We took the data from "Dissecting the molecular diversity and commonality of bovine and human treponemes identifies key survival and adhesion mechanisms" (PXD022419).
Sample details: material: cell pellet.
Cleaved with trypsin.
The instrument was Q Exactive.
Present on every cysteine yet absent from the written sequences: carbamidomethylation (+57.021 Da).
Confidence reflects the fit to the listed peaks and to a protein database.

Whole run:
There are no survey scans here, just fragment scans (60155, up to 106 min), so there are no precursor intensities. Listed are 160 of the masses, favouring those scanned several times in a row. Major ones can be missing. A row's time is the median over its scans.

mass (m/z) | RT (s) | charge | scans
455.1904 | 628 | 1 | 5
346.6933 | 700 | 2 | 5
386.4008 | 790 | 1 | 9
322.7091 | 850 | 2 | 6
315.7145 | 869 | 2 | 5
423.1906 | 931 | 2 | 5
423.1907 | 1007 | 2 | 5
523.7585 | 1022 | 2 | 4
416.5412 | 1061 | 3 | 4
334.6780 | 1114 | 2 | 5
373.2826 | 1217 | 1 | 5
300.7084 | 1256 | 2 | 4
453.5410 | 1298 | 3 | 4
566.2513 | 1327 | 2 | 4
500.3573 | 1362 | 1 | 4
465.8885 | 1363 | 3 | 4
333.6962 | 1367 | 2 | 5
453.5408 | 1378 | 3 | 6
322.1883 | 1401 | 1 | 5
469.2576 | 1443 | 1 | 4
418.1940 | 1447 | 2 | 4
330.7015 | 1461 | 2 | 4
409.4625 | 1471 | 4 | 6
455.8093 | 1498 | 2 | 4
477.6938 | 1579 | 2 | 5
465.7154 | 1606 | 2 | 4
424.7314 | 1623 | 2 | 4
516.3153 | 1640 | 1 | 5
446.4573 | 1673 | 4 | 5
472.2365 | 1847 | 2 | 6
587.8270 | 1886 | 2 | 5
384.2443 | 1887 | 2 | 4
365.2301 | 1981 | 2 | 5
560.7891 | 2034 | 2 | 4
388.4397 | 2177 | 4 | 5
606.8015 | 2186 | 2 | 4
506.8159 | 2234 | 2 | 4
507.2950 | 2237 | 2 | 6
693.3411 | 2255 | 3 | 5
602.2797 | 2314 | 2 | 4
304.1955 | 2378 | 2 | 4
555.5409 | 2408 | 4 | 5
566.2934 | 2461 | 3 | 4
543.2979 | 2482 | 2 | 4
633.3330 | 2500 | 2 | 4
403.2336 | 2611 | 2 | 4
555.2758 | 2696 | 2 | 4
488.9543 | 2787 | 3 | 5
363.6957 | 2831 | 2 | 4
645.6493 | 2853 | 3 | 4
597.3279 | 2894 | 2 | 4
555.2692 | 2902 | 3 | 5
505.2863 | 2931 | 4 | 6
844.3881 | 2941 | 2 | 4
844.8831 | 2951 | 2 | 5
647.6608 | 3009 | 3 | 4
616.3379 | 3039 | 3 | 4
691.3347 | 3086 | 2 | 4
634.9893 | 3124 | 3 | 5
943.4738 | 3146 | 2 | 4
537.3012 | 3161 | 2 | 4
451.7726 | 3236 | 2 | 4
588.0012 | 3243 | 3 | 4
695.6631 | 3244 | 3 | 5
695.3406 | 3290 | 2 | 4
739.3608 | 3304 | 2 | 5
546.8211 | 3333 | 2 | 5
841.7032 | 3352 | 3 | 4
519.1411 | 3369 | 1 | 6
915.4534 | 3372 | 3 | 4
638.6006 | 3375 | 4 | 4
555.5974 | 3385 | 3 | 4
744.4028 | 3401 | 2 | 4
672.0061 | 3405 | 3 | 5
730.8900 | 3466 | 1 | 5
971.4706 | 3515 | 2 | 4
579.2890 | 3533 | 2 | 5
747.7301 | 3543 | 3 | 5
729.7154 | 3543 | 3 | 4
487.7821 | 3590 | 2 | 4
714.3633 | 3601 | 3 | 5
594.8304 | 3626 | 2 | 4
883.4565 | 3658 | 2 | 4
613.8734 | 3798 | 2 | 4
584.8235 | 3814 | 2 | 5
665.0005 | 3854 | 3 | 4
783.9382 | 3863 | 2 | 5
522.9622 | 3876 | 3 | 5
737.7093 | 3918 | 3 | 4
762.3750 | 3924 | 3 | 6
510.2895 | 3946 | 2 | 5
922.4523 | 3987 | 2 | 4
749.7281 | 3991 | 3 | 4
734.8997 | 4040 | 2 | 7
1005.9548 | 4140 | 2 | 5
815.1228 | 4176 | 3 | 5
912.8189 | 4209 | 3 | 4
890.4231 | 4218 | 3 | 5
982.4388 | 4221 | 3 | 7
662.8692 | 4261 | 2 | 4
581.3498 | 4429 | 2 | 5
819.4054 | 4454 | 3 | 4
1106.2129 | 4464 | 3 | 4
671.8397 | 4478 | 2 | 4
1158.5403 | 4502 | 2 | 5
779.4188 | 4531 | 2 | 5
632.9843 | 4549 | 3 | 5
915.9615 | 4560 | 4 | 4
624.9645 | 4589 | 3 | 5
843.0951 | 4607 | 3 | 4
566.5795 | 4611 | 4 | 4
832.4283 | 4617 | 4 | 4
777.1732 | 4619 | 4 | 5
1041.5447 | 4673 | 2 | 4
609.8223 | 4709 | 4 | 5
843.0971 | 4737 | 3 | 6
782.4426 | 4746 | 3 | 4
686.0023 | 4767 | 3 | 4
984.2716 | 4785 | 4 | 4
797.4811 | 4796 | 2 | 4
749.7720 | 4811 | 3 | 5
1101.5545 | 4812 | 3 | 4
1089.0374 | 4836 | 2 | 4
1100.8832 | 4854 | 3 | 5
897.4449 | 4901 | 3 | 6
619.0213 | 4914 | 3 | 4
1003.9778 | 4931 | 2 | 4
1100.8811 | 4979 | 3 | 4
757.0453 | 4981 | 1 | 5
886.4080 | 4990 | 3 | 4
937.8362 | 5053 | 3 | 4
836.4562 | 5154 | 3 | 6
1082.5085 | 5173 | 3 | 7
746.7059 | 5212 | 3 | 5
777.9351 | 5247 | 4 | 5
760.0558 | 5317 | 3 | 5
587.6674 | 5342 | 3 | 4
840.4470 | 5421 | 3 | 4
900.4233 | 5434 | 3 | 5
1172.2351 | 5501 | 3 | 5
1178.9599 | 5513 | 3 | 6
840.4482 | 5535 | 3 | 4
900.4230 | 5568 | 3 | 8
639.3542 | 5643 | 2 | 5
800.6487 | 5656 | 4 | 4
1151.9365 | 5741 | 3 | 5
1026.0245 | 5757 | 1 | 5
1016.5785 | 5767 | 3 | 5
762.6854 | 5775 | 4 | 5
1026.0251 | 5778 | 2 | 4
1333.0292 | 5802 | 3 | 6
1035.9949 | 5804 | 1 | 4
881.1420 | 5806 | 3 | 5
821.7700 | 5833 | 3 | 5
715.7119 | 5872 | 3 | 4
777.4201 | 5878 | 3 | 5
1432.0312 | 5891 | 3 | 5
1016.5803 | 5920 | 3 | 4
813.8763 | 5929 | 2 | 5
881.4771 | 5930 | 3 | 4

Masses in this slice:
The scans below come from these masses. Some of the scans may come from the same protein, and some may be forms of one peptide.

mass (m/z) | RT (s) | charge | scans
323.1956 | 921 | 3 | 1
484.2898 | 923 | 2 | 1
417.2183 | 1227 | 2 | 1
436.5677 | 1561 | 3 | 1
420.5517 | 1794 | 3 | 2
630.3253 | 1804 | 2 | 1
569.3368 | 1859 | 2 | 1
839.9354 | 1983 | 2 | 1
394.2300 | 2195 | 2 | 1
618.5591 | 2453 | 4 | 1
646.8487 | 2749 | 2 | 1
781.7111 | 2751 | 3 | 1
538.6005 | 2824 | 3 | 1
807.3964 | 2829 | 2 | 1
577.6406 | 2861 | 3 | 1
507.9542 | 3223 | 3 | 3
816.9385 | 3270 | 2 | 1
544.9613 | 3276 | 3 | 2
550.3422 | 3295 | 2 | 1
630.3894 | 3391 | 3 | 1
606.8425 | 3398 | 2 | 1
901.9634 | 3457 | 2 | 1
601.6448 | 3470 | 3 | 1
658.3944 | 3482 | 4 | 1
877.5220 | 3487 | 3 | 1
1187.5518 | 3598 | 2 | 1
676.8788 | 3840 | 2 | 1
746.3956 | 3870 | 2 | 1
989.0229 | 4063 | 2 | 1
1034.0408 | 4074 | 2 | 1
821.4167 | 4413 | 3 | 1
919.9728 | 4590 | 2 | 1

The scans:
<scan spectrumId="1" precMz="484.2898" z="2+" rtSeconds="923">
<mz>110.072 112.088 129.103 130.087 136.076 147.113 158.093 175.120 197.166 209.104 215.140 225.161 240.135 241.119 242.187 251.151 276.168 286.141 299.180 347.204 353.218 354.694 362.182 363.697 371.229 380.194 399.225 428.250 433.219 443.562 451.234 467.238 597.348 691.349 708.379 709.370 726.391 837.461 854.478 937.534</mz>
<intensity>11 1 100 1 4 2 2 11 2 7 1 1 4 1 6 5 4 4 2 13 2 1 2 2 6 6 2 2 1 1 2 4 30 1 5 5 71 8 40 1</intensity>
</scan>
Fragment matches:
* 110.07 = Imm-H
* 112.09 = Imm-R-NH3
* 158.09 = y1-NH3
* 175.12 = y1
* 209.10 = int. HA
* 225.16 = b2-NH3
* 242.19 = b2
* 251.15 = int. LH
* 276.17 = y2
* 299.18 = y5 2+
* 347.20 = y3
* 353.22 = b3-H2O
* 354.69 = y6-H2O 2+
* 362.18 = int. ELH-H2O
* 363.70 = y6 2+
* 371.23 = b3
* 380.19 = int. ELH
* 451.23 = int. ELHA
* 467.24 = y4-NH3
* 597.35 = y5
* 708.38 = y6-H2O
* 709.37 = y6-NH3
* 726.39 = y6
* 837.46 = y7-NH3
* 854.48 = y7
Plausible peptides:
- IKELHATR	99%

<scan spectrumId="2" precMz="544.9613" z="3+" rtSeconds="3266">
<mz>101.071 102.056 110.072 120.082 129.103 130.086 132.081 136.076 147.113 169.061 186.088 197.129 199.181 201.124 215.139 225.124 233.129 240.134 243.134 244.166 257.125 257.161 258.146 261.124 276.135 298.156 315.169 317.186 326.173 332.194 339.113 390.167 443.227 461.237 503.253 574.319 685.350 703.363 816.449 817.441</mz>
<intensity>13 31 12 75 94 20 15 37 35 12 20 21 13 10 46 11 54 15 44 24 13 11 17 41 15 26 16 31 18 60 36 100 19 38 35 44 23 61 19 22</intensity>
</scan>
Fragment matches:
* 101.07 = Imm-Q
* 102.06 = Imm-E
* 129.10 = y1-H2O
* 130.09 = y1-NH3
* 136.08 = Imm-Y
* 147.11 = y1
* 257.16 = y2-H2O
* 258.15 = y2-NH3
* 298.16 = b2-NH3
* 315.17 = y3-NH3
* 332.19 = y3
* 390.17 = int. PYE
* 443.23 = y4-H2O
* 461.24 = y4
* 503.25 = int. PYEI
* 574.32 = y5
* 685.35 = y6-H2O
* 703.36 = y6
* 816.45 = y7
Plausible peptides:
- WKPYEIIEIEGQK	99%

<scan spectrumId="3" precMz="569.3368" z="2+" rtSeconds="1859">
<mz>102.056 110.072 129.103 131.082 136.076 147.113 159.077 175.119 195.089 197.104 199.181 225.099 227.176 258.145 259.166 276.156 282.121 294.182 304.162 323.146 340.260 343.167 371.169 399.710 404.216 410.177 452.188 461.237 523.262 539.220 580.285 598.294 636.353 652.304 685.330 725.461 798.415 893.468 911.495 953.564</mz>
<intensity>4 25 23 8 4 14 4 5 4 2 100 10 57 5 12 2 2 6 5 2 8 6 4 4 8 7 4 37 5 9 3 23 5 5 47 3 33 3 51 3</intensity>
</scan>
Fragment matches:
* 102.06 = Imm-E
* 110.07 = Imm-H
* 129.10 = y1-H2O
* 147.11 = y1
* 195.09 = int. HG
* 197.10 = int. SH-CO
* 199.18 = a2
* 225.10 = int. SH
* 227.18 = b2
* 258.15 = y2-H2O
* 276.16 = y2
* 282.12 = int. SHG
* 323.15 = int. HGGA
* 340.26 = b3
* 343.17 = y7 2+
* 399.71 = y8 2+
* 404.22 = y4
* 461.24 = y5
* 580.29 = y6-H2O
* 598.29 = y6
* 685.33 = y7
* 798.42 = y8
* 911.50 = y9
Plausible peptides:
- IILLSHGGAEK	99%

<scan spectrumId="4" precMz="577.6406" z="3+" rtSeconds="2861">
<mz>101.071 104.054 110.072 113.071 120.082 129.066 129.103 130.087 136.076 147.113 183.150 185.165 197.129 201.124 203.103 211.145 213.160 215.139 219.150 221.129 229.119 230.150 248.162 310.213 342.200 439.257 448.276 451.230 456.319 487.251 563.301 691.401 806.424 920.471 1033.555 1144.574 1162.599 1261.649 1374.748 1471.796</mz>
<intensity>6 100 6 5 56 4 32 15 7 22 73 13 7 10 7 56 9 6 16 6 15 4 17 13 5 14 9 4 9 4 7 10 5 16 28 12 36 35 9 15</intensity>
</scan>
Fragment matches:
* 101.07 = a2
* 104.05 = Imm-M
* 129.07 = b2
* 129.10 = y1-H2O
* 130.09 = y1-NH3
* 147.11 = y1
* 183.15 = int. PL-CO
* 185.17 = int. LV-CO
* 197.13 = int. LT-H2O
* 201.12 = int. SL
* 211.15 = int. PL
* 213.16 = int. LV
* 215.14 = int. LT
* 229.12 = int. VE
* 230.15 = y2-H2O
* 248.16 = y2
* 310.21 = int. PLV
* 342.20 = int. LVE
* 439.26 = int. PLVE
* 448.28 = y4
* 563.30 = y5
* 691.40 = y6
* 806.42 = y7
* 920.47 = y8
* 1033.56 = y9
* 1144.57 = y10-H2O
* 1162.60 = y10
* 1261.65 = y11
* 1374.75 = y12
* 1471.80 = y13
Plausible peptides:
- AGMPLVELNDKDSLTK	99%

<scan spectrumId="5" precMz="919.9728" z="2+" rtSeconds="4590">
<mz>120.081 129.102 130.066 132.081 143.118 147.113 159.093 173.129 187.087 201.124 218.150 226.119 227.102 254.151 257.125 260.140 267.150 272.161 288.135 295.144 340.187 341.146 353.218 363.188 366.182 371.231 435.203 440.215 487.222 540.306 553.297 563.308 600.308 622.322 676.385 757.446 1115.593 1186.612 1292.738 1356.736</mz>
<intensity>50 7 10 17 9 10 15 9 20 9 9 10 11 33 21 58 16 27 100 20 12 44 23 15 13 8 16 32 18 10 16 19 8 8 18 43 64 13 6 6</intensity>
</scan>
Fragment matches:
* 120.08 = Imm-F
* 129.10 = y1-H2O
* 147.11 = y1
* 159.09 = Imm-W
* 173.13 = int. LS-CO
* 201.12 = int. LS
* 226.12 = int. PQ
* 260.14 = a2
* 267.15 = int. FF-CO
* 288.14 = b2
* 295.14 = int. FF
* 341.15 = int. PQD
* 363.19 = y3
* 366.18 = int. FFA
* 435.20 = b3
* 440.22 = int. PQDV
* 553.30 = int. PQDVL
* 563.31 = y5
* 676.39 = y6
* 757.45 = y7-H2O
* 1115.59 = y10
Plausible peptides:
- TWFFAAPQDVLSLSEK	99%

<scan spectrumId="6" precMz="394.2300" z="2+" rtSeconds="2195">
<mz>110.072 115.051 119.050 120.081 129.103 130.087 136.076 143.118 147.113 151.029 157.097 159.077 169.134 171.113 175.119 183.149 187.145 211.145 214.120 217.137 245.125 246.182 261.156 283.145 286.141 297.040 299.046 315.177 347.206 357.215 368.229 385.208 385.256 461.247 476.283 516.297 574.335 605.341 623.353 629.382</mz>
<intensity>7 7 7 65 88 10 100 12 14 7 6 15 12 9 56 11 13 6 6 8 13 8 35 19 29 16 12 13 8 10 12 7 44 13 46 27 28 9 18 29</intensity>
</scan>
Fragment matches:
* 159.08 = b2
* 175.12 = y1
* 368.23 = y3-NH3
* 385.26 = y3
* 516.30 = y4
* 629.38 = y5
Plausible peptides:
- SALMPIR	98%

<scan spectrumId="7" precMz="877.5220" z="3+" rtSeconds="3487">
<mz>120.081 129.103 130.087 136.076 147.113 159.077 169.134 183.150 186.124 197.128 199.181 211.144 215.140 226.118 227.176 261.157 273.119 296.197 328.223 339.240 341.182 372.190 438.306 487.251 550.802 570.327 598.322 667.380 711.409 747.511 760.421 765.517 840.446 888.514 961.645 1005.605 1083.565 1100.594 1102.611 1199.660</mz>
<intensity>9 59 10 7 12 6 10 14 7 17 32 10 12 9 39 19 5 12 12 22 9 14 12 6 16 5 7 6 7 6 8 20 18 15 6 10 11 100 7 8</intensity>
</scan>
Fragment matches:
* 129.10 = y1-H2O
* 130.09 = y1-NH3
* 147.11 = y1
* 159.08 = int. SA
* 169.13 = int. VP-CO
* 183.15 = int. PL-CO
* 186.12 = int. KG
* 197.13 = int. VP
* 199.18 = a2
* 211.14 = int. PL
* 215.14 = int. LT
* 227.18 = b2
* 261.16 = y2
* 273.12 = int. SAN
* 296.20 = int. VPV
* 328.22 = b3
* 339.24 = int. PLK
* 341.18 = int. PDK
* 372.19 = y3-H2O
* 438.31 = int. PLKV
* 550.80 = y10 2+
* 598.32 = int. PDKGSI
* 747.51 = b7-H2O
* 760.42 = y7
* 765.52 = b7
* 888.51 = y8
* 961.65 = b9
* 1083.57 = y10-NH3
* 1100.59 = y10
* 1199.66 = y11
Plausible peptides:
- LLTPLKVPVVSANVVPDKGSILENK	90%

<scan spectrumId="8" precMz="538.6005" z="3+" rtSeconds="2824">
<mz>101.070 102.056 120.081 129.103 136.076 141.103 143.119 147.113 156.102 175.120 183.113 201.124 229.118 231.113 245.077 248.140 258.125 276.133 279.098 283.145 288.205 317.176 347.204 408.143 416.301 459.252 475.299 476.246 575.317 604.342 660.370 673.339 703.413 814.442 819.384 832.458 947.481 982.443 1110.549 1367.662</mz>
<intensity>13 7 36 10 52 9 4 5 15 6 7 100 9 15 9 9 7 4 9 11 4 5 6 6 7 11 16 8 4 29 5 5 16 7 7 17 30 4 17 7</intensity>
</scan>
Fragment matches:
* 101.07 = Imm-Q
* 102.06 = Imm-E
* 120.08 = Imm-F
* 129.10 = y1-H2O
* 136.08 = Imm-Y
* 147.11 = y1
* 201.12 = a2
* 229.12 = b2
* 245.08 = int. DE
* 248.14 = int. QF-CO
* 276.13 = int. QF
* 279.10 = int. YD
* 408.14 = int. YDE
* 475.30 = y4
* 604.34 = y5
* 703.41 = y6
* 814.44 = y7-H2O
* 832.46 = y7
* 947.48 = y8
* 1110.55 = y9
* 1367.66 = y11-H2O
Plausible peptides:
- DIQFYDEVETARK	99%

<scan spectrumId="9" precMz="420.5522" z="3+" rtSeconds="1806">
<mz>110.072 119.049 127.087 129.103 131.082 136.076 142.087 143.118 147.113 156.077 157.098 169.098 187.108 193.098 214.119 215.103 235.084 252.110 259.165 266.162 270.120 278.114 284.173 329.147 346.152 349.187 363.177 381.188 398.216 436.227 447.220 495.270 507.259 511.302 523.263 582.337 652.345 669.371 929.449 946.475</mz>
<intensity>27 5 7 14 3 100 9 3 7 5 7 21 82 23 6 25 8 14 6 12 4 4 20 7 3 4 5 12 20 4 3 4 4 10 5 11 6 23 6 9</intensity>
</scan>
Fragment matches:
* 110.07 = Imm-H
* 129.10 = y1-H2O
* 136.08 = Imm-Y
* 147.11 = y1
* 157.10 = int. VG
* 187.11 = a2
* 214.12 = int. VGG
* 215.10 = b2
* 252.11 = int. NH
* 266.16 = y2-H2O
* 278.11 = int. GGY
* 284.17 = y2
* 329.15 = int. DVGG
* 349.19 = y10 3+
* 381.19 = y3-NH3
* 398.22 = y3
* 436.23 = y8-H2O 2+
* 511.30 = y4
* 582.34 = y5
* 652.35 = y6-NH3
* 669.37 = y6
* 929.45 = y9-NH3
* 946.48 = y9
Plausible peptides:
- VDVGGYSAINHK	99%

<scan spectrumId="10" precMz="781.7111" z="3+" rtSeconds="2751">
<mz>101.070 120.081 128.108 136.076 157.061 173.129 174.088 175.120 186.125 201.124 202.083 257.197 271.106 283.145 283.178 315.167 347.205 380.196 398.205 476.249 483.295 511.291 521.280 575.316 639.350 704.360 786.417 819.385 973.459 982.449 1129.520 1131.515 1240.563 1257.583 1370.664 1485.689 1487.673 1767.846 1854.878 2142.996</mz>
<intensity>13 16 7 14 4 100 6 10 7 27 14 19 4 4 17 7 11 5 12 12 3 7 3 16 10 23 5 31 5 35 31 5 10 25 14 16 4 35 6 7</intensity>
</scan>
Fragment matches:
* 101.07 = Imm-Q
* 120.08 = Imm-F
* 136.08 = Imm-Y
* 173.13 = a2
* 174.09 = int. NS-CO
* 175.12 = y1
* 186.13 = int. GK
* 201.12 = b2
* 202.08 = int. NS
* 283.18 = int. PGK
* 315.17 = b3
* 347.21 = y3
* 398.21 = int. PGKD
* 476.25 = y4
* 511.29 = int. PGKDI
* 575.32 = y5
* 639.35 = int. PGKDIQ
* 704.36 = y6
* 819.39 = y7
* 973.46 = b10
* 982.45 = y8
* 1129.52 = y9
* 1240.56 = y10-NH3
* 1257.58 = y10
* 1370.66 = y11
* 1485.69 = y12
* 1767.85 = y15
* 1854.88 = y16
* 2143.00 = y19
Plausible peptides:
- TVNSSSPGKDIQFYDEVETAR	99%

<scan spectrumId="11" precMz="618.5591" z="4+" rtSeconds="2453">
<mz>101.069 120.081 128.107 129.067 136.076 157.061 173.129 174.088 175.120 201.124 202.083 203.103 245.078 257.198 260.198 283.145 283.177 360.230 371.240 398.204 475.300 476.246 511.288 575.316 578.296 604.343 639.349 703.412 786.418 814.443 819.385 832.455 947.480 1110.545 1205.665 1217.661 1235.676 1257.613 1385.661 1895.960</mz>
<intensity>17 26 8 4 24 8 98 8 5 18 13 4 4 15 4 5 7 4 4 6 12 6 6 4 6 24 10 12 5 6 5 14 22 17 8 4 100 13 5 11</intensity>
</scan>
Compared with scan 10, this peptide measures about 128.10 Da heavier. Shared peaks include scan 10's b2. Moved by the same mass: scan 10's y3 to 475.30 (y4 here), y4 to 604.34 (y5 here), y5 to 703.41 (y6 here), y6 to 832.46 (y7 here), y7 to 947.48 (y8 here).
Fragment matches:
* 120.08 = Imm-F
* 136.08 = Imm-Y
* 173.13 = a2
* 174.09 = int. NS-CO
* 201.12 = b2
* 202.08 = int. NS
* 245.08 = int. DE
* 283.18 = int. PGK
* 398.20 = int. PGKD
* 475.30 = y4
* 511.29 = int. PGKDI
* 604.34 = y5
* 639.35 = int. PGKDIQ
* 703.41 = y6
* 814.44 = y7-H2O
* 832.46 = y7
* 947.48 = y8
* 1110.55 = y9
* 1257.61 = y10
* 1385.66 = y11
* 1895.96 = y16
Plausible peptides:
- TVNSSSPGKDIQFYDEVETARK	90%

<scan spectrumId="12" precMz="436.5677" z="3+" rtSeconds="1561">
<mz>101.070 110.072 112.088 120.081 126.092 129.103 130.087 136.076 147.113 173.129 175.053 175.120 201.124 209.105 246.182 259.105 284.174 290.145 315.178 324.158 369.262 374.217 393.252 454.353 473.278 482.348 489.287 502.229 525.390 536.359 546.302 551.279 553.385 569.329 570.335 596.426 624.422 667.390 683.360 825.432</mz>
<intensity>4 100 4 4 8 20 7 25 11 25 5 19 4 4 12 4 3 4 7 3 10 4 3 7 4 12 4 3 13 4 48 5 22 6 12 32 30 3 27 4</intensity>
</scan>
Fragment matches:
* 129.10 = y1-H2O
* 130.09 = y1-NH3
* 136.08 = Imm-Y
* 147.11 = y1
* 173.13 = a2
* 201.12 = b2
* 246.18 = y2
Plausible peptides:
- TVYPDKSGVDVK	90%
Apparently also in the isolation window: RVLIAAHGNSLR (3+), giving y1 175.12, b3 369.26, b4 482.35, y5 546.30, b5 553.39, b6 624.42, y6 683.36, y8 825.43

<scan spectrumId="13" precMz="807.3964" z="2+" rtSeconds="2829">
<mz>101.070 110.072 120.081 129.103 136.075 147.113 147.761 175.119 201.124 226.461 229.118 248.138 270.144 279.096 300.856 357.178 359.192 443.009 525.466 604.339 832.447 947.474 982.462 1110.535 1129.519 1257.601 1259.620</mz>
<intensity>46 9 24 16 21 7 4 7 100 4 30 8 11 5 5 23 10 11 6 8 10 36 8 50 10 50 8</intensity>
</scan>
Same neutral mass as scan 8, at another charge and at about the same time. Shared peaks include that scan's b2, y1, y5, y7, y8 and y9.
Fragment matches:
* 101.07 = Imm-Q
* 120.08 = Imm-F
* 129.10 = y1-H2O
* 136.08 = Imm-Y
* 147.11 = y1
* 201.12 = a2
* 229.12 = b2
* 279.10 = int. YD
* 357.18 = b3
* 604.34 = y5
* 832.45 = y7
* 947.47 = y8
* 1110.54 = y9
* 1257.60 = y10
Plausible peptides:
- DIQFYDEVETARK	99%

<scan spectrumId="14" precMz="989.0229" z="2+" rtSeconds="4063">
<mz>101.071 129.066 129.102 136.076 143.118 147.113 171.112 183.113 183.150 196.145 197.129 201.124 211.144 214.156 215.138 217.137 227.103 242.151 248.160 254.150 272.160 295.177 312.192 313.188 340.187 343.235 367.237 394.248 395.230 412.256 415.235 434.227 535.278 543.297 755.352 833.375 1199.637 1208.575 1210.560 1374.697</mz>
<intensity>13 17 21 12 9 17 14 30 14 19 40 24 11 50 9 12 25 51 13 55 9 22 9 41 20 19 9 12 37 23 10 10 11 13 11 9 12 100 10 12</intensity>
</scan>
Fragment matches:
* 101.07 = a1
* 129.10 = y1-H2O
* 136.08 = Imm-Y
* 143.12 = int. AV-CO
* 147.11 = y1
* 171.11 = int. AV
* 183.15 = int. IP-CO
* 211.14 = int. IP
* 214.16 = a2
* 227.10 = int. PE
* 242.15 = b2
* 295.18 = b3-H2O
* 313.19 = b3
* 340.19 = int. IPE
* 394.25 = b4-H2O
* 395.23 = b4-NH3
* 412.26 = b4
* 415.24 = int. IAVM
* 543.30 = b5
* 755.35 = y7
* 1208.58 = y11
Plausible peptides:
- QIAVMIIPEINEYSATGK	90%

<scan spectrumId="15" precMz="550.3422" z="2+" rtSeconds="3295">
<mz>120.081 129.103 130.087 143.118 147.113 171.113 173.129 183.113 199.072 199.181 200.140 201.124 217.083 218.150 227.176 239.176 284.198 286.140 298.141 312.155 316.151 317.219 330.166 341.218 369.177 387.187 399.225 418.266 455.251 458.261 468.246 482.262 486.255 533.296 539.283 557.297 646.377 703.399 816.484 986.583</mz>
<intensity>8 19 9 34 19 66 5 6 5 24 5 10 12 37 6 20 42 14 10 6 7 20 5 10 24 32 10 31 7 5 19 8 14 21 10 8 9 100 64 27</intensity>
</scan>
Fragment matches:
* 129.10 = y1-H2O
* 130.09 = y1-NH3
* 143.12 = a2
* 147.11 = y1
* 171.11 = b2
* 199.07 = int. DT-H2O
* 199.18 = int. II-CO
* 200.14 = y2-H2O
* 201.12 = y2-NH3
* 217.08 = int. DT
* 218.15 = y2
* 227.18 = int. II
* 284.20 = b3
* 286.14 = int. GLD
* 298.14 = int. DTV-H2O
* 312.16 = int. LDT-H2O
* 316.15 = int. DTV
* 317.22 = y3
* 330.17 = int. LDT
* 341.22 = int. GIIG
* 387.19 = int. GLDT
* 399.23 = int. IGLD
* 418.27 = y4
* 533.30 = y5
* 646.38 = y6
* 703.40 = y7
* 816.48 = y8
* 986.58 = y10
Plausible peptides:
- IGIIGLDTVAK	99%

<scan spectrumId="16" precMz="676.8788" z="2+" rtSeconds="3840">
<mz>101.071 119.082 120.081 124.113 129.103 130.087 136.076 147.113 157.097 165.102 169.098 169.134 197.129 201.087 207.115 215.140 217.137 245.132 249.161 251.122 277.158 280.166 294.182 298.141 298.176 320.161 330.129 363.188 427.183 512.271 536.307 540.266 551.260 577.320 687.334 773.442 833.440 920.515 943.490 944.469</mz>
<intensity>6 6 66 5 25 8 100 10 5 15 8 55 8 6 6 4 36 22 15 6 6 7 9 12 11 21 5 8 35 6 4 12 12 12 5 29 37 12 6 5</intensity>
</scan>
Fragment matches:
* 120.08 = Imm-F
* 129.10 = a2
* 130.09 = y1-NH3
* 136.08 = Imm-Y
* 147.11 = y1
* 157.10 = b2
* 169.13 = int. PV-CO
* 197.13 = int. PV
* 215.14 = int. TL
* 280.17 = int. PVT-H2O
* 298.18 = int. PVT
* 320.16 = b3
* 363.19 = y3
* 577.32 = y5
* 773.44 = y7
* 920.52 = y8
Plausible peptides:
- GVYLFPVTLSEK	99%

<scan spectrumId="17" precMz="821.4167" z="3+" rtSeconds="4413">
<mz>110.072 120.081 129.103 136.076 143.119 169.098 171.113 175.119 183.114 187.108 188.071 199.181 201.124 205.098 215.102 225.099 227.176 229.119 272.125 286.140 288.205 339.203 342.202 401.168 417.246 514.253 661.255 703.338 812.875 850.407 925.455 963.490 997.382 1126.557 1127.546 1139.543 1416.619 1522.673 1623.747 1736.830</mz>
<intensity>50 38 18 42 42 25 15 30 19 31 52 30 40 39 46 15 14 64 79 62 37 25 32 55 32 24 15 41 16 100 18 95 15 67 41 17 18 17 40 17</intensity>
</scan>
Fragment matches:
* 110.07 = Imm-H
* 120.08 = Imm-F
* 136.08 = Imm-Y
* 143.12 = int. GI-CO
* 171.11 = int. GI
* 175.12 = y1
* 187.11 = a2
* 199.18 = int. II-CO
* 201.12 = int. ID-CO
* 205.10 = int. FG
* 215.10 = b2
* 225.10 = int. SH
* 227.18 = int. II
* 229.12 = int. ID
* 272.13 = b3
* 286.14 = int. DGI
* 288.21 = y2
* 342.20 = int. IDI
* 401.17 = int. DGID
* 417.25 = y3
* 703.34 = y6
* 850.41 = y7
* 925.46 = y16 2+
* 963.49 = y8
* 1126.56 = y9
* 1623.75 = y14
* 1736.83 = y15
Plausible peptides:
- VDGIDIIITGDSHYLFGNDELR	99%

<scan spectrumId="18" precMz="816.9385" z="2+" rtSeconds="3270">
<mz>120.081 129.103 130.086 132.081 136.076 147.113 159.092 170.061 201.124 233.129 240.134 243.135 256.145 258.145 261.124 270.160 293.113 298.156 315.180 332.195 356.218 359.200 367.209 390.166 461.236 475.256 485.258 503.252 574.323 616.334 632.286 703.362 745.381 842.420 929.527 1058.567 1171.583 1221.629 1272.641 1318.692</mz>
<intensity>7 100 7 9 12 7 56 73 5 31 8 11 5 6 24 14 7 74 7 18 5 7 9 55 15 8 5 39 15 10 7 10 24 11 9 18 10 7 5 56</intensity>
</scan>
The same neutral mass as scan 2, at another charge and at about the same time. The peaks in common include that scan's y1, y3, y4, y5 and y6.
Fragment matches:
* 129.10 = y1-H2O
* 130.09 = y1-NH3
* 136.08 = Imm-Y
* 147.11 = y1
* 159.09 = Imm-W
* 258.15 = y2-NH3
* 298.16 = b2-NH3
* 315.18 = b2
* 332.20 = y3
* 356.22 = int. EII
* 390.17 = int. PYE
* 461.24 = y4
* 485.26 = int. EIIE
* 503.25 = int. PYEI
* 574.32 = y5
* 616.33 = int. PYEII
* 703.36 = y6
* 745.38 = int. PYEIIE
* 929.53 = y8
* 1058.57 = y9
* 1221.63 = y10
* 1318.69 = y11
Plausible peptides:
- WKPYEIIEIEGQK	99%

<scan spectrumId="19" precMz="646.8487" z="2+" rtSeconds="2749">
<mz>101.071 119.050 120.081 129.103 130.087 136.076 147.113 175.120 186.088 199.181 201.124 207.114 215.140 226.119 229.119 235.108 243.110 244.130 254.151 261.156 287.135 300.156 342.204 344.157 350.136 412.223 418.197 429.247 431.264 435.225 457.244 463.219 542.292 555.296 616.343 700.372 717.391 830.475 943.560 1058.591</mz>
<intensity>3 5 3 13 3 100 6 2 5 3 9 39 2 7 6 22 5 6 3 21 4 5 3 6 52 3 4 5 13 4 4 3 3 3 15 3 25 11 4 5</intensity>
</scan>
Fragment matches:
* 101.07 = Imm-Q
* 129.10 = y1-H2O
* 130.09 = y1-NH3
* 136.08 = Imm-Y
* 147.11 = y1
* 186.09 = int. GQ
* 201.12 = int. DL-CO
* 207.11 = a2
* 215.14 = int. LT
* 229.12 = int. DL
* 235.11 = b2
* 243.11 = int. GQG
* 244.13 = y2-NH3
* 261.16 = y2
* 287.14 = int. TGQ
* 300.16 = int. ADL
* 342.20 = int. DLL
* 344.16 = int. TGQG
* 350.14 = b3
* 431.26 = y4
* 435.23 = a4
* 463.22 = b4
* 542.29 = y5-NH3
* 616.34 = y6
* 717.39 = y7
* 830.48 = y8
* 943.56 = y9
* 1058.59 = y10
Plausible peptides:
- YADLLTGQGINK	99%

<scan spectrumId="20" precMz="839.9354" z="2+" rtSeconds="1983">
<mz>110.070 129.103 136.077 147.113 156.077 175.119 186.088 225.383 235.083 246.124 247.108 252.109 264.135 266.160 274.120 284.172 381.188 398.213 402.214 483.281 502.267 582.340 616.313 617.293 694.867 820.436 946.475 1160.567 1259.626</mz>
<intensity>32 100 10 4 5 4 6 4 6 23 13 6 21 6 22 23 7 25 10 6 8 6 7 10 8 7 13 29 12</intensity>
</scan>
Relative to scan 9, the neutral mass is about 419.22 Da heavier. Shared peaks include that scan's y1, y2, y3, y5 and y9.
Fragment matches:
* 110.07 = Imm-H
* 129.10 = y1-H2O
* 136.08 = Imm-Y
* 147.11 = y1
* 252.11 = int. NH
* 264.14 = a2
* 266.16 = y2-H2O
* 274.12 = b2-H2O
* 284.17 = y2
* 381.19 = y3-NH3
* 398.21 = y3
* 402.21 = b3-H2O
* 502.27 = b4-NH3
* 582.34 = y5
* 616.31 = b5-H2O
* 617.29 = b5-NH3
* 946.48 = y9
* 1160.57 = y11
* 1259.63 = y12
Plausible peptides:
- QYKVDVGGYSAINHK	99%

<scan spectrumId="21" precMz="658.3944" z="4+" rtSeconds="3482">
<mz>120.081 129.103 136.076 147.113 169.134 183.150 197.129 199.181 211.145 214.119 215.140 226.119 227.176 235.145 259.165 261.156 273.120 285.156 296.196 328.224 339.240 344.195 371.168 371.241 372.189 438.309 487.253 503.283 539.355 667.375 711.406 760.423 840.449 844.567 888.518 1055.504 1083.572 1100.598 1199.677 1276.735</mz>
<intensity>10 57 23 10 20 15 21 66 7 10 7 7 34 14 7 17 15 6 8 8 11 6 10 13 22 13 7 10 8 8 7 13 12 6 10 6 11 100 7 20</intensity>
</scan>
Same neutral mass as scan 7, in a different charge state and at about the same time. Recurring here: scan 7's b2, b3, y1, y2, y7, y8, y10 and y11.
Fragment matches:
* 129.10 = y1-H2O
* 147.11 = y1
* 169.13 = int. VP-CO
* 183.15 = int. PL-CO
* 197.13 = int. VP
* 199.18 = a2
* 211.15 = int. PL
* 214.12 = int. NV
* 215.14 = int. LT
* 227.18 = b2
* 261.16 = y2
* 273.12 = int. SAN
* 285.16 = int. ANV
* 296.20 = int. VPV
* 328.22 = b3
* 339.24 = int. PLK
* 372.19 = y3-H2O
* 438.31 = int. PLKV
* 503.28 = y4
* 760.42 = y7
* 844.57 = b8-H2O
* 888.52 = y8
* 1083.57 = y10-NH3
* 1100.60 = y10
* 1199.68 = y11
Plausible peptides:
- LLTPLKVPVVSANVVPDKGSILENK	90%

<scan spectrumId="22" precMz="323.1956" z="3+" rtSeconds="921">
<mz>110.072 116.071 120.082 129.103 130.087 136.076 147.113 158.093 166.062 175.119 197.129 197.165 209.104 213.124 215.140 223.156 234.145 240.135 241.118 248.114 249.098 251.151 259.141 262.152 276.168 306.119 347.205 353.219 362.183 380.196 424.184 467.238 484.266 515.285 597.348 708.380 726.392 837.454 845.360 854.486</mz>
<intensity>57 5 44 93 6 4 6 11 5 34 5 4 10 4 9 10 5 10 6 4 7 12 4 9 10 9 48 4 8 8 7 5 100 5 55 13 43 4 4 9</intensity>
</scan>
The same neutral mass as scan 1, at another charge and at about the same time. The peaks in common include scan 1's y1, y2, y3, y5, y6 and y7.
Fragment matches:
* 110.07 = Imm-H
* 158.09 = y1-NH3
* 175.12 = y1
* 209.10 = int. HA
* 223.16 = int. LH-CO
* 234.15 = b4-NH3 2+
* 251.15 = int. LH
* 259.14 = y2-NH3
* 276.17 = y2
* 347.21 = y3
* 353.22 = b3-H2O
* 362.18 = int. ELH-H2O
* 380.20 = int. ELH
* 467.24 = y4-NH3
* 484.27 = y4
* 597.35 = y5
* 708.38 = y6-H2O
* 726.39 = y6
* 837.45 = y7-NH3
* 854.49 = y7
Plausible peptides:
- IKELHATR	99%

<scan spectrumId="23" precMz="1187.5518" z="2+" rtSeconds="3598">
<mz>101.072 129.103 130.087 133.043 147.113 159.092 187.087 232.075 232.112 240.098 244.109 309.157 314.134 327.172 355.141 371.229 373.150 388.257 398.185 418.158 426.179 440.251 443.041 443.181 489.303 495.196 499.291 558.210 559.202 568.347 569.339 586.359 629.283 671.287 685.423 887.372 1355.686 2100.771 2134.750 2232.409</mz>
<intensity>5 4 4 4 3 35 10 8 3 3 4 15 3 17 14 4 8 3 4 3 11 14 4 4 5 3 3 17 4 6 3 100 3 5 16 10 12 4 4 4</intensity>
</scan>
Fragment matches:
* 101.07 = Imm-Q
* 129.10 = y1-H2O
* 130.09 = y1-NH3
* 133.04 = Imm-C(cam)
* 147.11 = y1
* 159.09 = Imm-W
* 232.08 = int. AC
* 244.11 = int. GW
* 314.13 = int. DPT
* 355.14 = b3-H2O
* 371.23 = y3-NH3
* 373.15 = b3
* 388.26 = y3
* 426.18 = b4-H2O
* 440.25 = int. PTQL
* 489.30 = y4
* 568.35 = y5-H2O
* 569.34 = y5-NH3
* 586.36 = y5
* 671.29 = int. PTDEDI
* 685.42 = y6
* 1355.69 = y12
Plausible peptides:
- EGWACVSNDPTDEDIVPTQLK	90%

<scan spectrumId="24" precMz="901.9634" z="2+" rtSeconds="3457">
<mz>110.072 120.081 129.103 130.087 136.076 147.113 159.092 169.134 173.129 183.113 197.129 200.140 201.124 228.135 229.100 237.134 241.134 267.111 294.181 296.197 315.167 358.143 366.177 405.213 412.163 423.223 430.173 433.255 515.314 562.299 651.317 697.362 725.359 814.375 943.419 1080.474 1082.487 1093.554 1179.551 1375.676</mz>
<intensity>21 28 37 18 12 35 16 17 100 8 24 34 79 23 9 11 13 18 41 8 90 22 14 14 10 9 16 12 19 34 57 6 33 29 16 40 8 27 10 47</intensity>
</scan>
Fragment matches:
* 110.07 = Imm-H
* 120.08 = Imm-F
* 129.10 = y1-H2O
* 130.09 = y1-NH3
* 136.08 = Imm-Y
* 147.11 = y1
* 169.13 = int. PV-CO
* 173.13 = a2
* 183.11 = b2-H2O
* 197.13 = int. PV
* 200.14 = int. LN-CO
* 201.12 = b2
* 228.14 = int. LN
* 229.10 = int. PM
* 237.13 = int. VH
* 267.11 = int. HE
* 294.18 = y2
* 296.20 = int. PVV
* 315.17 = b3
* 358.14 = int. PME
* 366.18 = int. VHE
* 405.21 = y3-H2O
* 412.16 = int. HEY-H2O
* 423.22 = y3
* 430.17 = int. HEY
* 433.26 = int. PVVH
* 562.30 = int. PVVHE
* 651.32 = y5
* 725.36 = int. PVVHEY
* 814.38 = y6
* 943.42 = y7
* 1080.47 = y8
* 1179.55 = y9
* 1375.68 = y11
Plausible peptides:
- SLNLPVVHEYPMEFK	99%

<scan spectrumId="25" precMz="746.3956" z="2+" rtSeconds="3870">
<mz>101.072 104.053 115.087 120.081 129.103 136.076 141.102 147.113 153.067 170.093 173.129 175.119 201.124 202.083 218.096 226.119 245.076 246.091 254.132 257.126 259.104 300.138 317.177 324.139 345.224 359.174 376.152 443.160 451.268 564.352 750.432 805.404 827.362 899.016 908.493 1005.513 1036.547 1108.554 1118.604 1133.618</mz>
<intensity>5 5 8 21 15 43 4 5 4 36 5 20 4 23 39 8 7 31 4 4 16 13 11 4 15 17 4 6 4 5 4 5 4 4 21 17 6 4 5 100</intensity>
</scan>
Fragment matches:
* 101.07 = Imm-Q
* 104.05 = Imm-M
* 136.08 = Imm-Y
* 175.12 = y1
* 218.10 = a2
* 226.12 = int. PQ
* 246.09 = b2
* 359.17 = b3
* 451.27 = y3
* 564.35 = y4
* 750.43 = y5
* 908.49 = y7
* 1133.62 = y9
Plausible peptides:
- NMLPQGTWILYR	99%

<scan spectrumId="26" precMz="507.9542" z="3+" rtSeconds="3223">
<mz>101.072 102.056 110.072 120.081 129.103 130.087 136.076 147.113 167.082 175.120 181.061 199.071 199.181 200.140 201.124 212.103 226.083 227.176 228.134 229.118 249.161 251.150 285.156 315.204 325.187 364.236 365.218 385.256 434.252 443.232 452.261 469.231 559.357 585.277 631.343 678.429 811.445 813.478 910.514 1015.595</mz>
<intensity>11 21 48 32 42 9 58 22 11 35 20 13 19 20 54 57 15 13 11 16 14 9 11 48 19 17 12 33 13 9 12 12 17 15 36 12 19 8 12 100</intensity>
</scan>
Fragment matches:
* 102.06 = a1
* 110.07 = Imm-H
* 129.10 = y1-H2O
* 130.09 = y1-NH3
* 136.08 = Imm-Y
* 147.11 = y1
* 200.14 = y2-H2O
* 201.12 = y2-NH3
* 226.08 = b2-H2O
* 315.20 = y3
* 325.19 = int. PNL
* 364.24 = int. LLH
* 434.25 = y4-H2O
* 452.26 = y4
* 678.43 = y6
Plausible peptides:
- ENPNLYILLHPAK	90%

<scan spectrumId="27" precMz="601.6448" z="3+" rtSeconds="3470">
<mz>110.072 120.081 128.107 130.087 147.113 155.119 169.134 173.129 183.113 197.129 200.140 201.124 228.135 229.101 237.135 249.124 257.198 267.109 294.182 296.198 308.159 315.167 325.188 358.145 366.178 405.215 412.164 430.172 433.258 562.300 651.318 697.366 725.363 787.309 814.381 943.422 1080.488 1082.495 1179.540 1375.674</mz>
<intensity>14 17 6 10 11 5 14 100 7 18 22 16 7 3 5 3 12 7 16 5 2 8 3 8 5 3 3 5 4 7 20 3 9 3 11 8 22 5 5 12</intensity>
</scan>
The same neutral mass as scan 24, at another charge and at about the same time. The peaks in common include that scan's b3, y1, y2, y5, y6, y7, y8 and y11.
Fragment matches:
* 110.07 = Imm-H
* 120.08 = Imm-F
* 130.09 = y1-NH3
* 147.11 = y1
* 169.13 = int. PV-CO
* 173.13 = a2
* 183.11 = b2-H2O
* 197.13 = int. PV
* 200.14 = int. LN-CO
* 201.12 = b2
* 228.14 = int. LN
* 229.10 = int. PM
* 237.14 = int. VH
* 267.11 = int. HE
* 294.18 = y2
* 296.20 = int. PVV
* 315.17 = b3
* 325.19 = int. NLP
* 358.15 = int. PME
* 366.18 = int. VHE
* 405.22 = y3-H2O
* 412.16 = int. HEY-H2O
* 430.17 = int. HEY
* 433.26 = int. PVVH
* 562.30 = int. PVVHE
* 651.32 = y5
* 725.36 = int. PVVHEY
* 814.38 = y6
* 943.42 = y7
* 1080.49 = y8
* 1375.67 = y11
Plausible peptides:
- SLNLPVVHEYPMEFK	99%

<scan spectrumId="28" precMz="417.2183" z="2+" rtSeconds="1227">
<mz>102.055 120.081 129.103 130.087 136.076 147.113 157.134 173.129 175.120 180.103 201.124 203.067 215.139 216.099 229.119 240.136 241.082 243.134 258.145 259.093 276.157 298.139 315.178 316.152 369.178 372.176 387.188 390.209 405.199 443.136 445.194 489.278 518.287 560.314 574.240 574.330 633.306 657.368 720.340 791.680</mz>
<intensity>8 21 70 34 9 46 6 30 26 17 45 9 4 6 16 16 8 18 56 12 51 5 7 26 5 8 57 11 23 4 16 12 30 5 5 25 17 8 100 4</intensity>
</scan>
Fragment matches:
* 102.06 = Imm-E
* 129.10 = y1-H2O
* 130.09 = y1-NH3
* 147.11 = y1
* 173.13 = a2
* 201.12 = b2
* 203.07 = int. SD
* 215.14 = int. IE-CO
* 229.12 = int. DI
* 241.08 = int. EE-H2O
* 243.13 = int. IE
* 258.15 = y2-H2O
* 259.09 = int. EE
* 276.16 = y2
* 298.14 = b3-H2O
* 316.15 = b3
* 372.18 = int. IEE
* 387.19 = y3-H2O
* 405.20 = y3
* 445.19 = int. SDIE
* 518.29 = y4
* 633.31 = y5
* 720.34 = y6
Plausible peptides:
- ISDIEEK	99%

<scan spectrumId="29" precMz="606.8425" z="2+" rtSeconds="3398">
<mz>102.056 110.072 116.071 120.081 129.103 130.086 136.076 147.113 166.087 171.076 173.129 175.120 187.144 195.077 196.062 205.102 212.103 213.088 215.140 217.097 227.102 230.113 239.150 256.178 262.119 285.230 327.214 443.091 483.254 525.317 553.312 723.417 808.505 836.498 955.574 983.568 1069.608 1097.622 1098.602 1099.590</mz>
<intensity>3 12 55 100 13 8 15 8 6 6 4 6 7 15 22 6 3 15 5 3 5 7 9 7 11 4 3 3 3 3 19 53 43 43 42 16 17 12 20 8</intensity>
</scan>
Fragment matches:
* 102.06 = Imm-E
* 116.07 = y1
* 120.08 = Imm-F
* 212.10 = y2-H2O
* 213.09 = y2-NH3
* 227.10 = int. PE
* 230.11 = y2
* 239.15 = b2-NH3
* 256.18 = b2
* 262.12 = int. FN
* 327.21 = b3
* 525.32 = a5
* 553.31 = b5
* 723.42 = b7
* 808.51 = a8
* 836.50 = b8
* 955.57 = a9
* 983.57 = b9
* 1097.62 = b10
Plausible peptides:
- VRAPEIGLFNP	99%

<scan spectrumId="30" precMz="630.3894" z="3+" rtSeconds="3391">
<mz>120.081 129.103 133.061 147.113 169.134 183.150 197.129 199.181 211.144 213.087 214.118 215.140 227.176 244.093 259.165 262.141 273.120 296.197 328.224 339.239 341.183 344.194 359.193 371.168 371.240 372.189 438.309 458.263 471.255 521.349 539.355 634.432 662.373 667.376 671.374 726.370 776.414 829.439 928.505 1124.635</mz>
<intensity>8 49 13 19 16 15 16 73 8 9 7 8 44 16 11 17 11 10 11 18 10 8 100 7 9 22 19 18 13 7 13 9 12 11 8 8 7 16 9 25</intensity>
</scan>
Relative to scan 7, the neutral mass is about 741.40 Da lighter. Recurring here: scan 7's b2, b3 and y1. Moved by the same mass: that scan's y10 to 359.19 (y3 here), y11 to 458.26 (y4 here).
Fragment matches:
* 129.10 = y1-H2O
* 147.11 = y1
* 169.13 = int. VP-CO
* 183.15 = int. PL-CO
* 197.13 = int. VP
* 199.18 = a2
* 211.14 = int. PL
* 213.09 = int. PD
* 214.12 = int. NV
* 215.14 = int. LT
* 227.18 = b2
* 262.14 = y2
* 273.12 = int. SAN
* 296.20 = int. VPV
* 328.22 = b3
* 339.24 = int. PLK
* 341.18 = y3-H2O
* 359.19 = y3
* 372.19 = int. VSAN
* 438.31 = int. PLKV
* 458.26 = y4
* 634.43 = int. PLKVPV
* 671.37 = y6
* 829.44 = y8
* 928.51 = y9
* 1124.64 = y11
Plausible peptides:
- LLTPLKVPVVSANVVPDK	99%

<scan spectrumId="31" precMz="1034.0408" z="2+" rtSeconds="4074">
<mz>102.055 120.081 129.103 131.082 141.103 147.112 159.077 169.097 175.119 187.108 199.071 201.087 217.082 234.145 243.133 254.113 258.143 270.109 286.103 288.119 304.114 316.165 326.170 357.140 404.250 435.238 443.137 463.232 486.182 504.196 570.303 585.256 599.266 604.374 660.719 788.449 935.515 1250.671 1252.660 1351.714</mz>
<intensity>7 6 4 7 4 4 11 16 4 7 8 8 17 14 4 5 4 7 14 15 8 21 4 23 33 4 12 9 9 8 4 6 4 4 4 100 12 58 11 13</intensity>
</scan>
Fragment matches:
* 102.06 = Imm-E
* 120.08 = Imm-F
* 129.10 = y1-H2O
* 131.08 = int. SA-CO
* 147.11 = y1
* 159.08 = int. SA
* 169.10 = b2-H2O
* 187.11 = b2
* 199.07 = int. SE-H2O
* 201.09 = int. AE
* 217.08 = int. SE
* 234.15 = y2
* 243.13 = int. EL
* 258.14 = int. SIG
* 270.11 = int. ESA-H2O
* 286.10 = int. SES-H2O
* 288.12 = int. ESA
* 304.11 = int. SES
* 316.17 = int. PAF
* 404.25 = y4
* 463.23 = int. PAFF
* 585.26 = b6-H2O
* 604.37 = y6
* 788.45 = y8
* 935.52 = y9
* 1250.67 = y12
* 1351.71 = y13
Plausible peptides:
- VSESAELTPAFFPSSIGLSK	90%

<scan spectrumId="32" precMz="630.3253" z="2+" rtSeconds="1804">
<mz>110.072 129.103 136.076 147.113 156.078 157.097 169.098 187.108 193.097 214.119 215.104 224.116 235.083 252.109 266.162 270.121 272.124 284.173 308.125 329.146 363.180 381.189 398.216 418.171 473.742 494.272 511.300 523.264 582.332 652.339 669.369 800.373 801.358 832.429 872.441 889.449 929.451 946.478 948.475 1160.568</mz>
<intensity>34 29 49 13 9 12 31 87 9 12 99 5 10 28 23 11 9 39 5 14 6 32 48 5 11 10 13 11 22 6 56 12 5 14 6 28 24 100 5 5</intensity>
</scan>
The same neutral mass as scan 9, in a different charge state and at about the same time. The peaks in common include that scan's b2, y1, y2, y3, y4, y5, y6 and y9.
Fragment matches:
* 110.07 = Imm-H
* 129.10 = y1-H2O
* 136.08 = Imm-Y
* 147.11 = y1
* 157.10 = int. VG
* 187.11 = a2
* 214.12 = int. VGG
* 215.10 = b2
* 224.12 = int. NH-CO
* 252.11 = int. NH
* 266.16 = y2-H2O
* 272.12 = int. DVG
* 284.17 = y2
* 308.13 = int. GYS
* 329.15 = int. DVGG
* 381.19 = y3-NH3
* 398.22 = y3
* 473.74 = y9 2+
* 494.27 = y4-NH3
* 511.30 = y4
* 582.33 = y5
* 652.34 = y6-NH3
* 669.37 = y6
* 832.43 = y7
* 889.45 = y8
* 929.45 = y9-NH3
* 946.48 = y9
* 1160.57 = y11
Plausible peptides:
- VDVGGYSAINHK	99%

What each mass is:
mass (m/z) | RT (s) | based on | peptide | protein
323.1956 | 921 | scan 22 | IKELHATR | nadN
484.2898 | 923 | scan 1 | IKELHATR | nadN
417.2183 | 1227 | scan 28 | ISDIEEK | atpI
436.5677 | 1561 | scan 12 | TVYPDKSGVDVK | Uncharacterized protein (A0AAE6ITW4)
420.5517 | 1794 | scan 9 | VDVGGYSAINHK | nadN
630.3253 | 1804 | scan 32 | VDVGGYSAINHK | nadN
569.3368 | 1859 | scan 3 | IILLSHGGAEK | nadN
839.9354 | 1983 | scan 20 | QYKVDVGGYSAINHK | nadN
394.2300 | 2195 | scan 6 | SALMPIR | Lipoprotein (A0A0B7GTU2)
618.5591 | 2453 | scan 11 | TVNSSSPGKDIQFYDEVETARK | nadN
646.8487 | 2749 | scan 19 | YADLLTGQGINK | nadN
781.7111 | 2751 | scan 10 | TVNSSSPGKDIQFYDEVETAR | nadN
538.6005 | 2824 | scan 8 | DIQFYDEVETARK | nadN
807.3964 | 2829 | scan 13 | DIQFYDEVETARK | nadN
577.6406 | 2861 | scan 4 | AGMPLVELNDKDSLTK | atpI
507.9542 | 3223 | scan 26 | ENPNLYILLHPAK | Uncharacterized protein (A0AAE6ITW4)
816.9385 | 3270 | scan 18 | WKPYEIIEIEGQK | nadN
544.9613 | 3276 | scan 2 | WKPYEIIEIEGQK | nadN
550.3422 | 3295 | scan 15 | IGIIGLDTVAK | nadN
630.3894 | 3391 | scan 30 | LLTPLKVPVVSANVVPDK | nadN
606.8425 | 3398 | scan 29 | VRAPEIGLFNP | Uncharacterized protein (A0AAE6ITW4)
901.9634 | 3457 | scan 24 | SLNLPVVHEYPMEFK | nadN
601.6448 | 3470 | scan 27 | SLNLPVVHEYPMEFK | nadN
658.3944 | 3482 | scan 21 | LLTPLKVPVVSANVVPDKGSILENK | nadN
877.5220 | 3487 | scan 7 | LLTPLKVPVVSANVVPDKGSILENK | nadN
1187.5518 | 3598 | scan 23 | EGWACVSNDPTDEDIVPTQLK | atpI
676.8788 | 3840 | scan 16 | GVYLFPVTLSEK | atpI
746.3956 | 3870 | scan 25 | NMLPQGTWILYR | Uncharacterized protein (A0AAE6ITW4)
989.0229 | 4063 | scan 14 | QIAVMIIPEINEYSATGK | Uncharacterized protein (A0AAE6ITW4)
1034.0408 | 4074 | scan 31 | VSESAELTPAFFPSSIGLSK | Lipoprotein (A0A0B7GTU2)
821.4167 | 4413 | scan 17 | VDGIDIIITGDSHYLFGNDELR | nadN
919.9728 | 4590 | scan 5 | TWFFAAPQDVLSLSEK | Uncharacterized protein (A0AAE6ITW4)

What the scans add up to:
- Scans 1, 2, 3, 7, 8, 9, 10, 11, 13, 15, 17, 18, 19, 20, 21, 22, 24, 27, 30 and 32: 14 peptides of NAD nucleotidase (nadN, A0AAE6ISJ6, Treponema phagedenis). These scans cover residues 63-85, 140-233 and 241-277 of its 595 residues.
- Scans 4, 16, 23 and 28: 4 peptides of V-type ATP synthase subunit I (atpI, A0A0B7GQ65, Treponema phagedenis). These scans cover residues 130-141, 205-211, 240-255 and 281-301 of its 621 residues.
- Scans 5, 12, 14, 25, 26 and 29: 6 peptides of Uncharacterized protein (FUT82_08670, A0AAE6ITW4, Treponema phagedenis). These scans cover residues 69-84, 106-135, 151-163, 354-365 and 477-487 of its 487 residues.
- Scans 6 and 31: 2 peptides of Lipoprotein (TPHV1_10068, A0A0B7GTU2, Treponema phagedenis). These scans cover residues 167-186 and 240-246 of its 390 residues.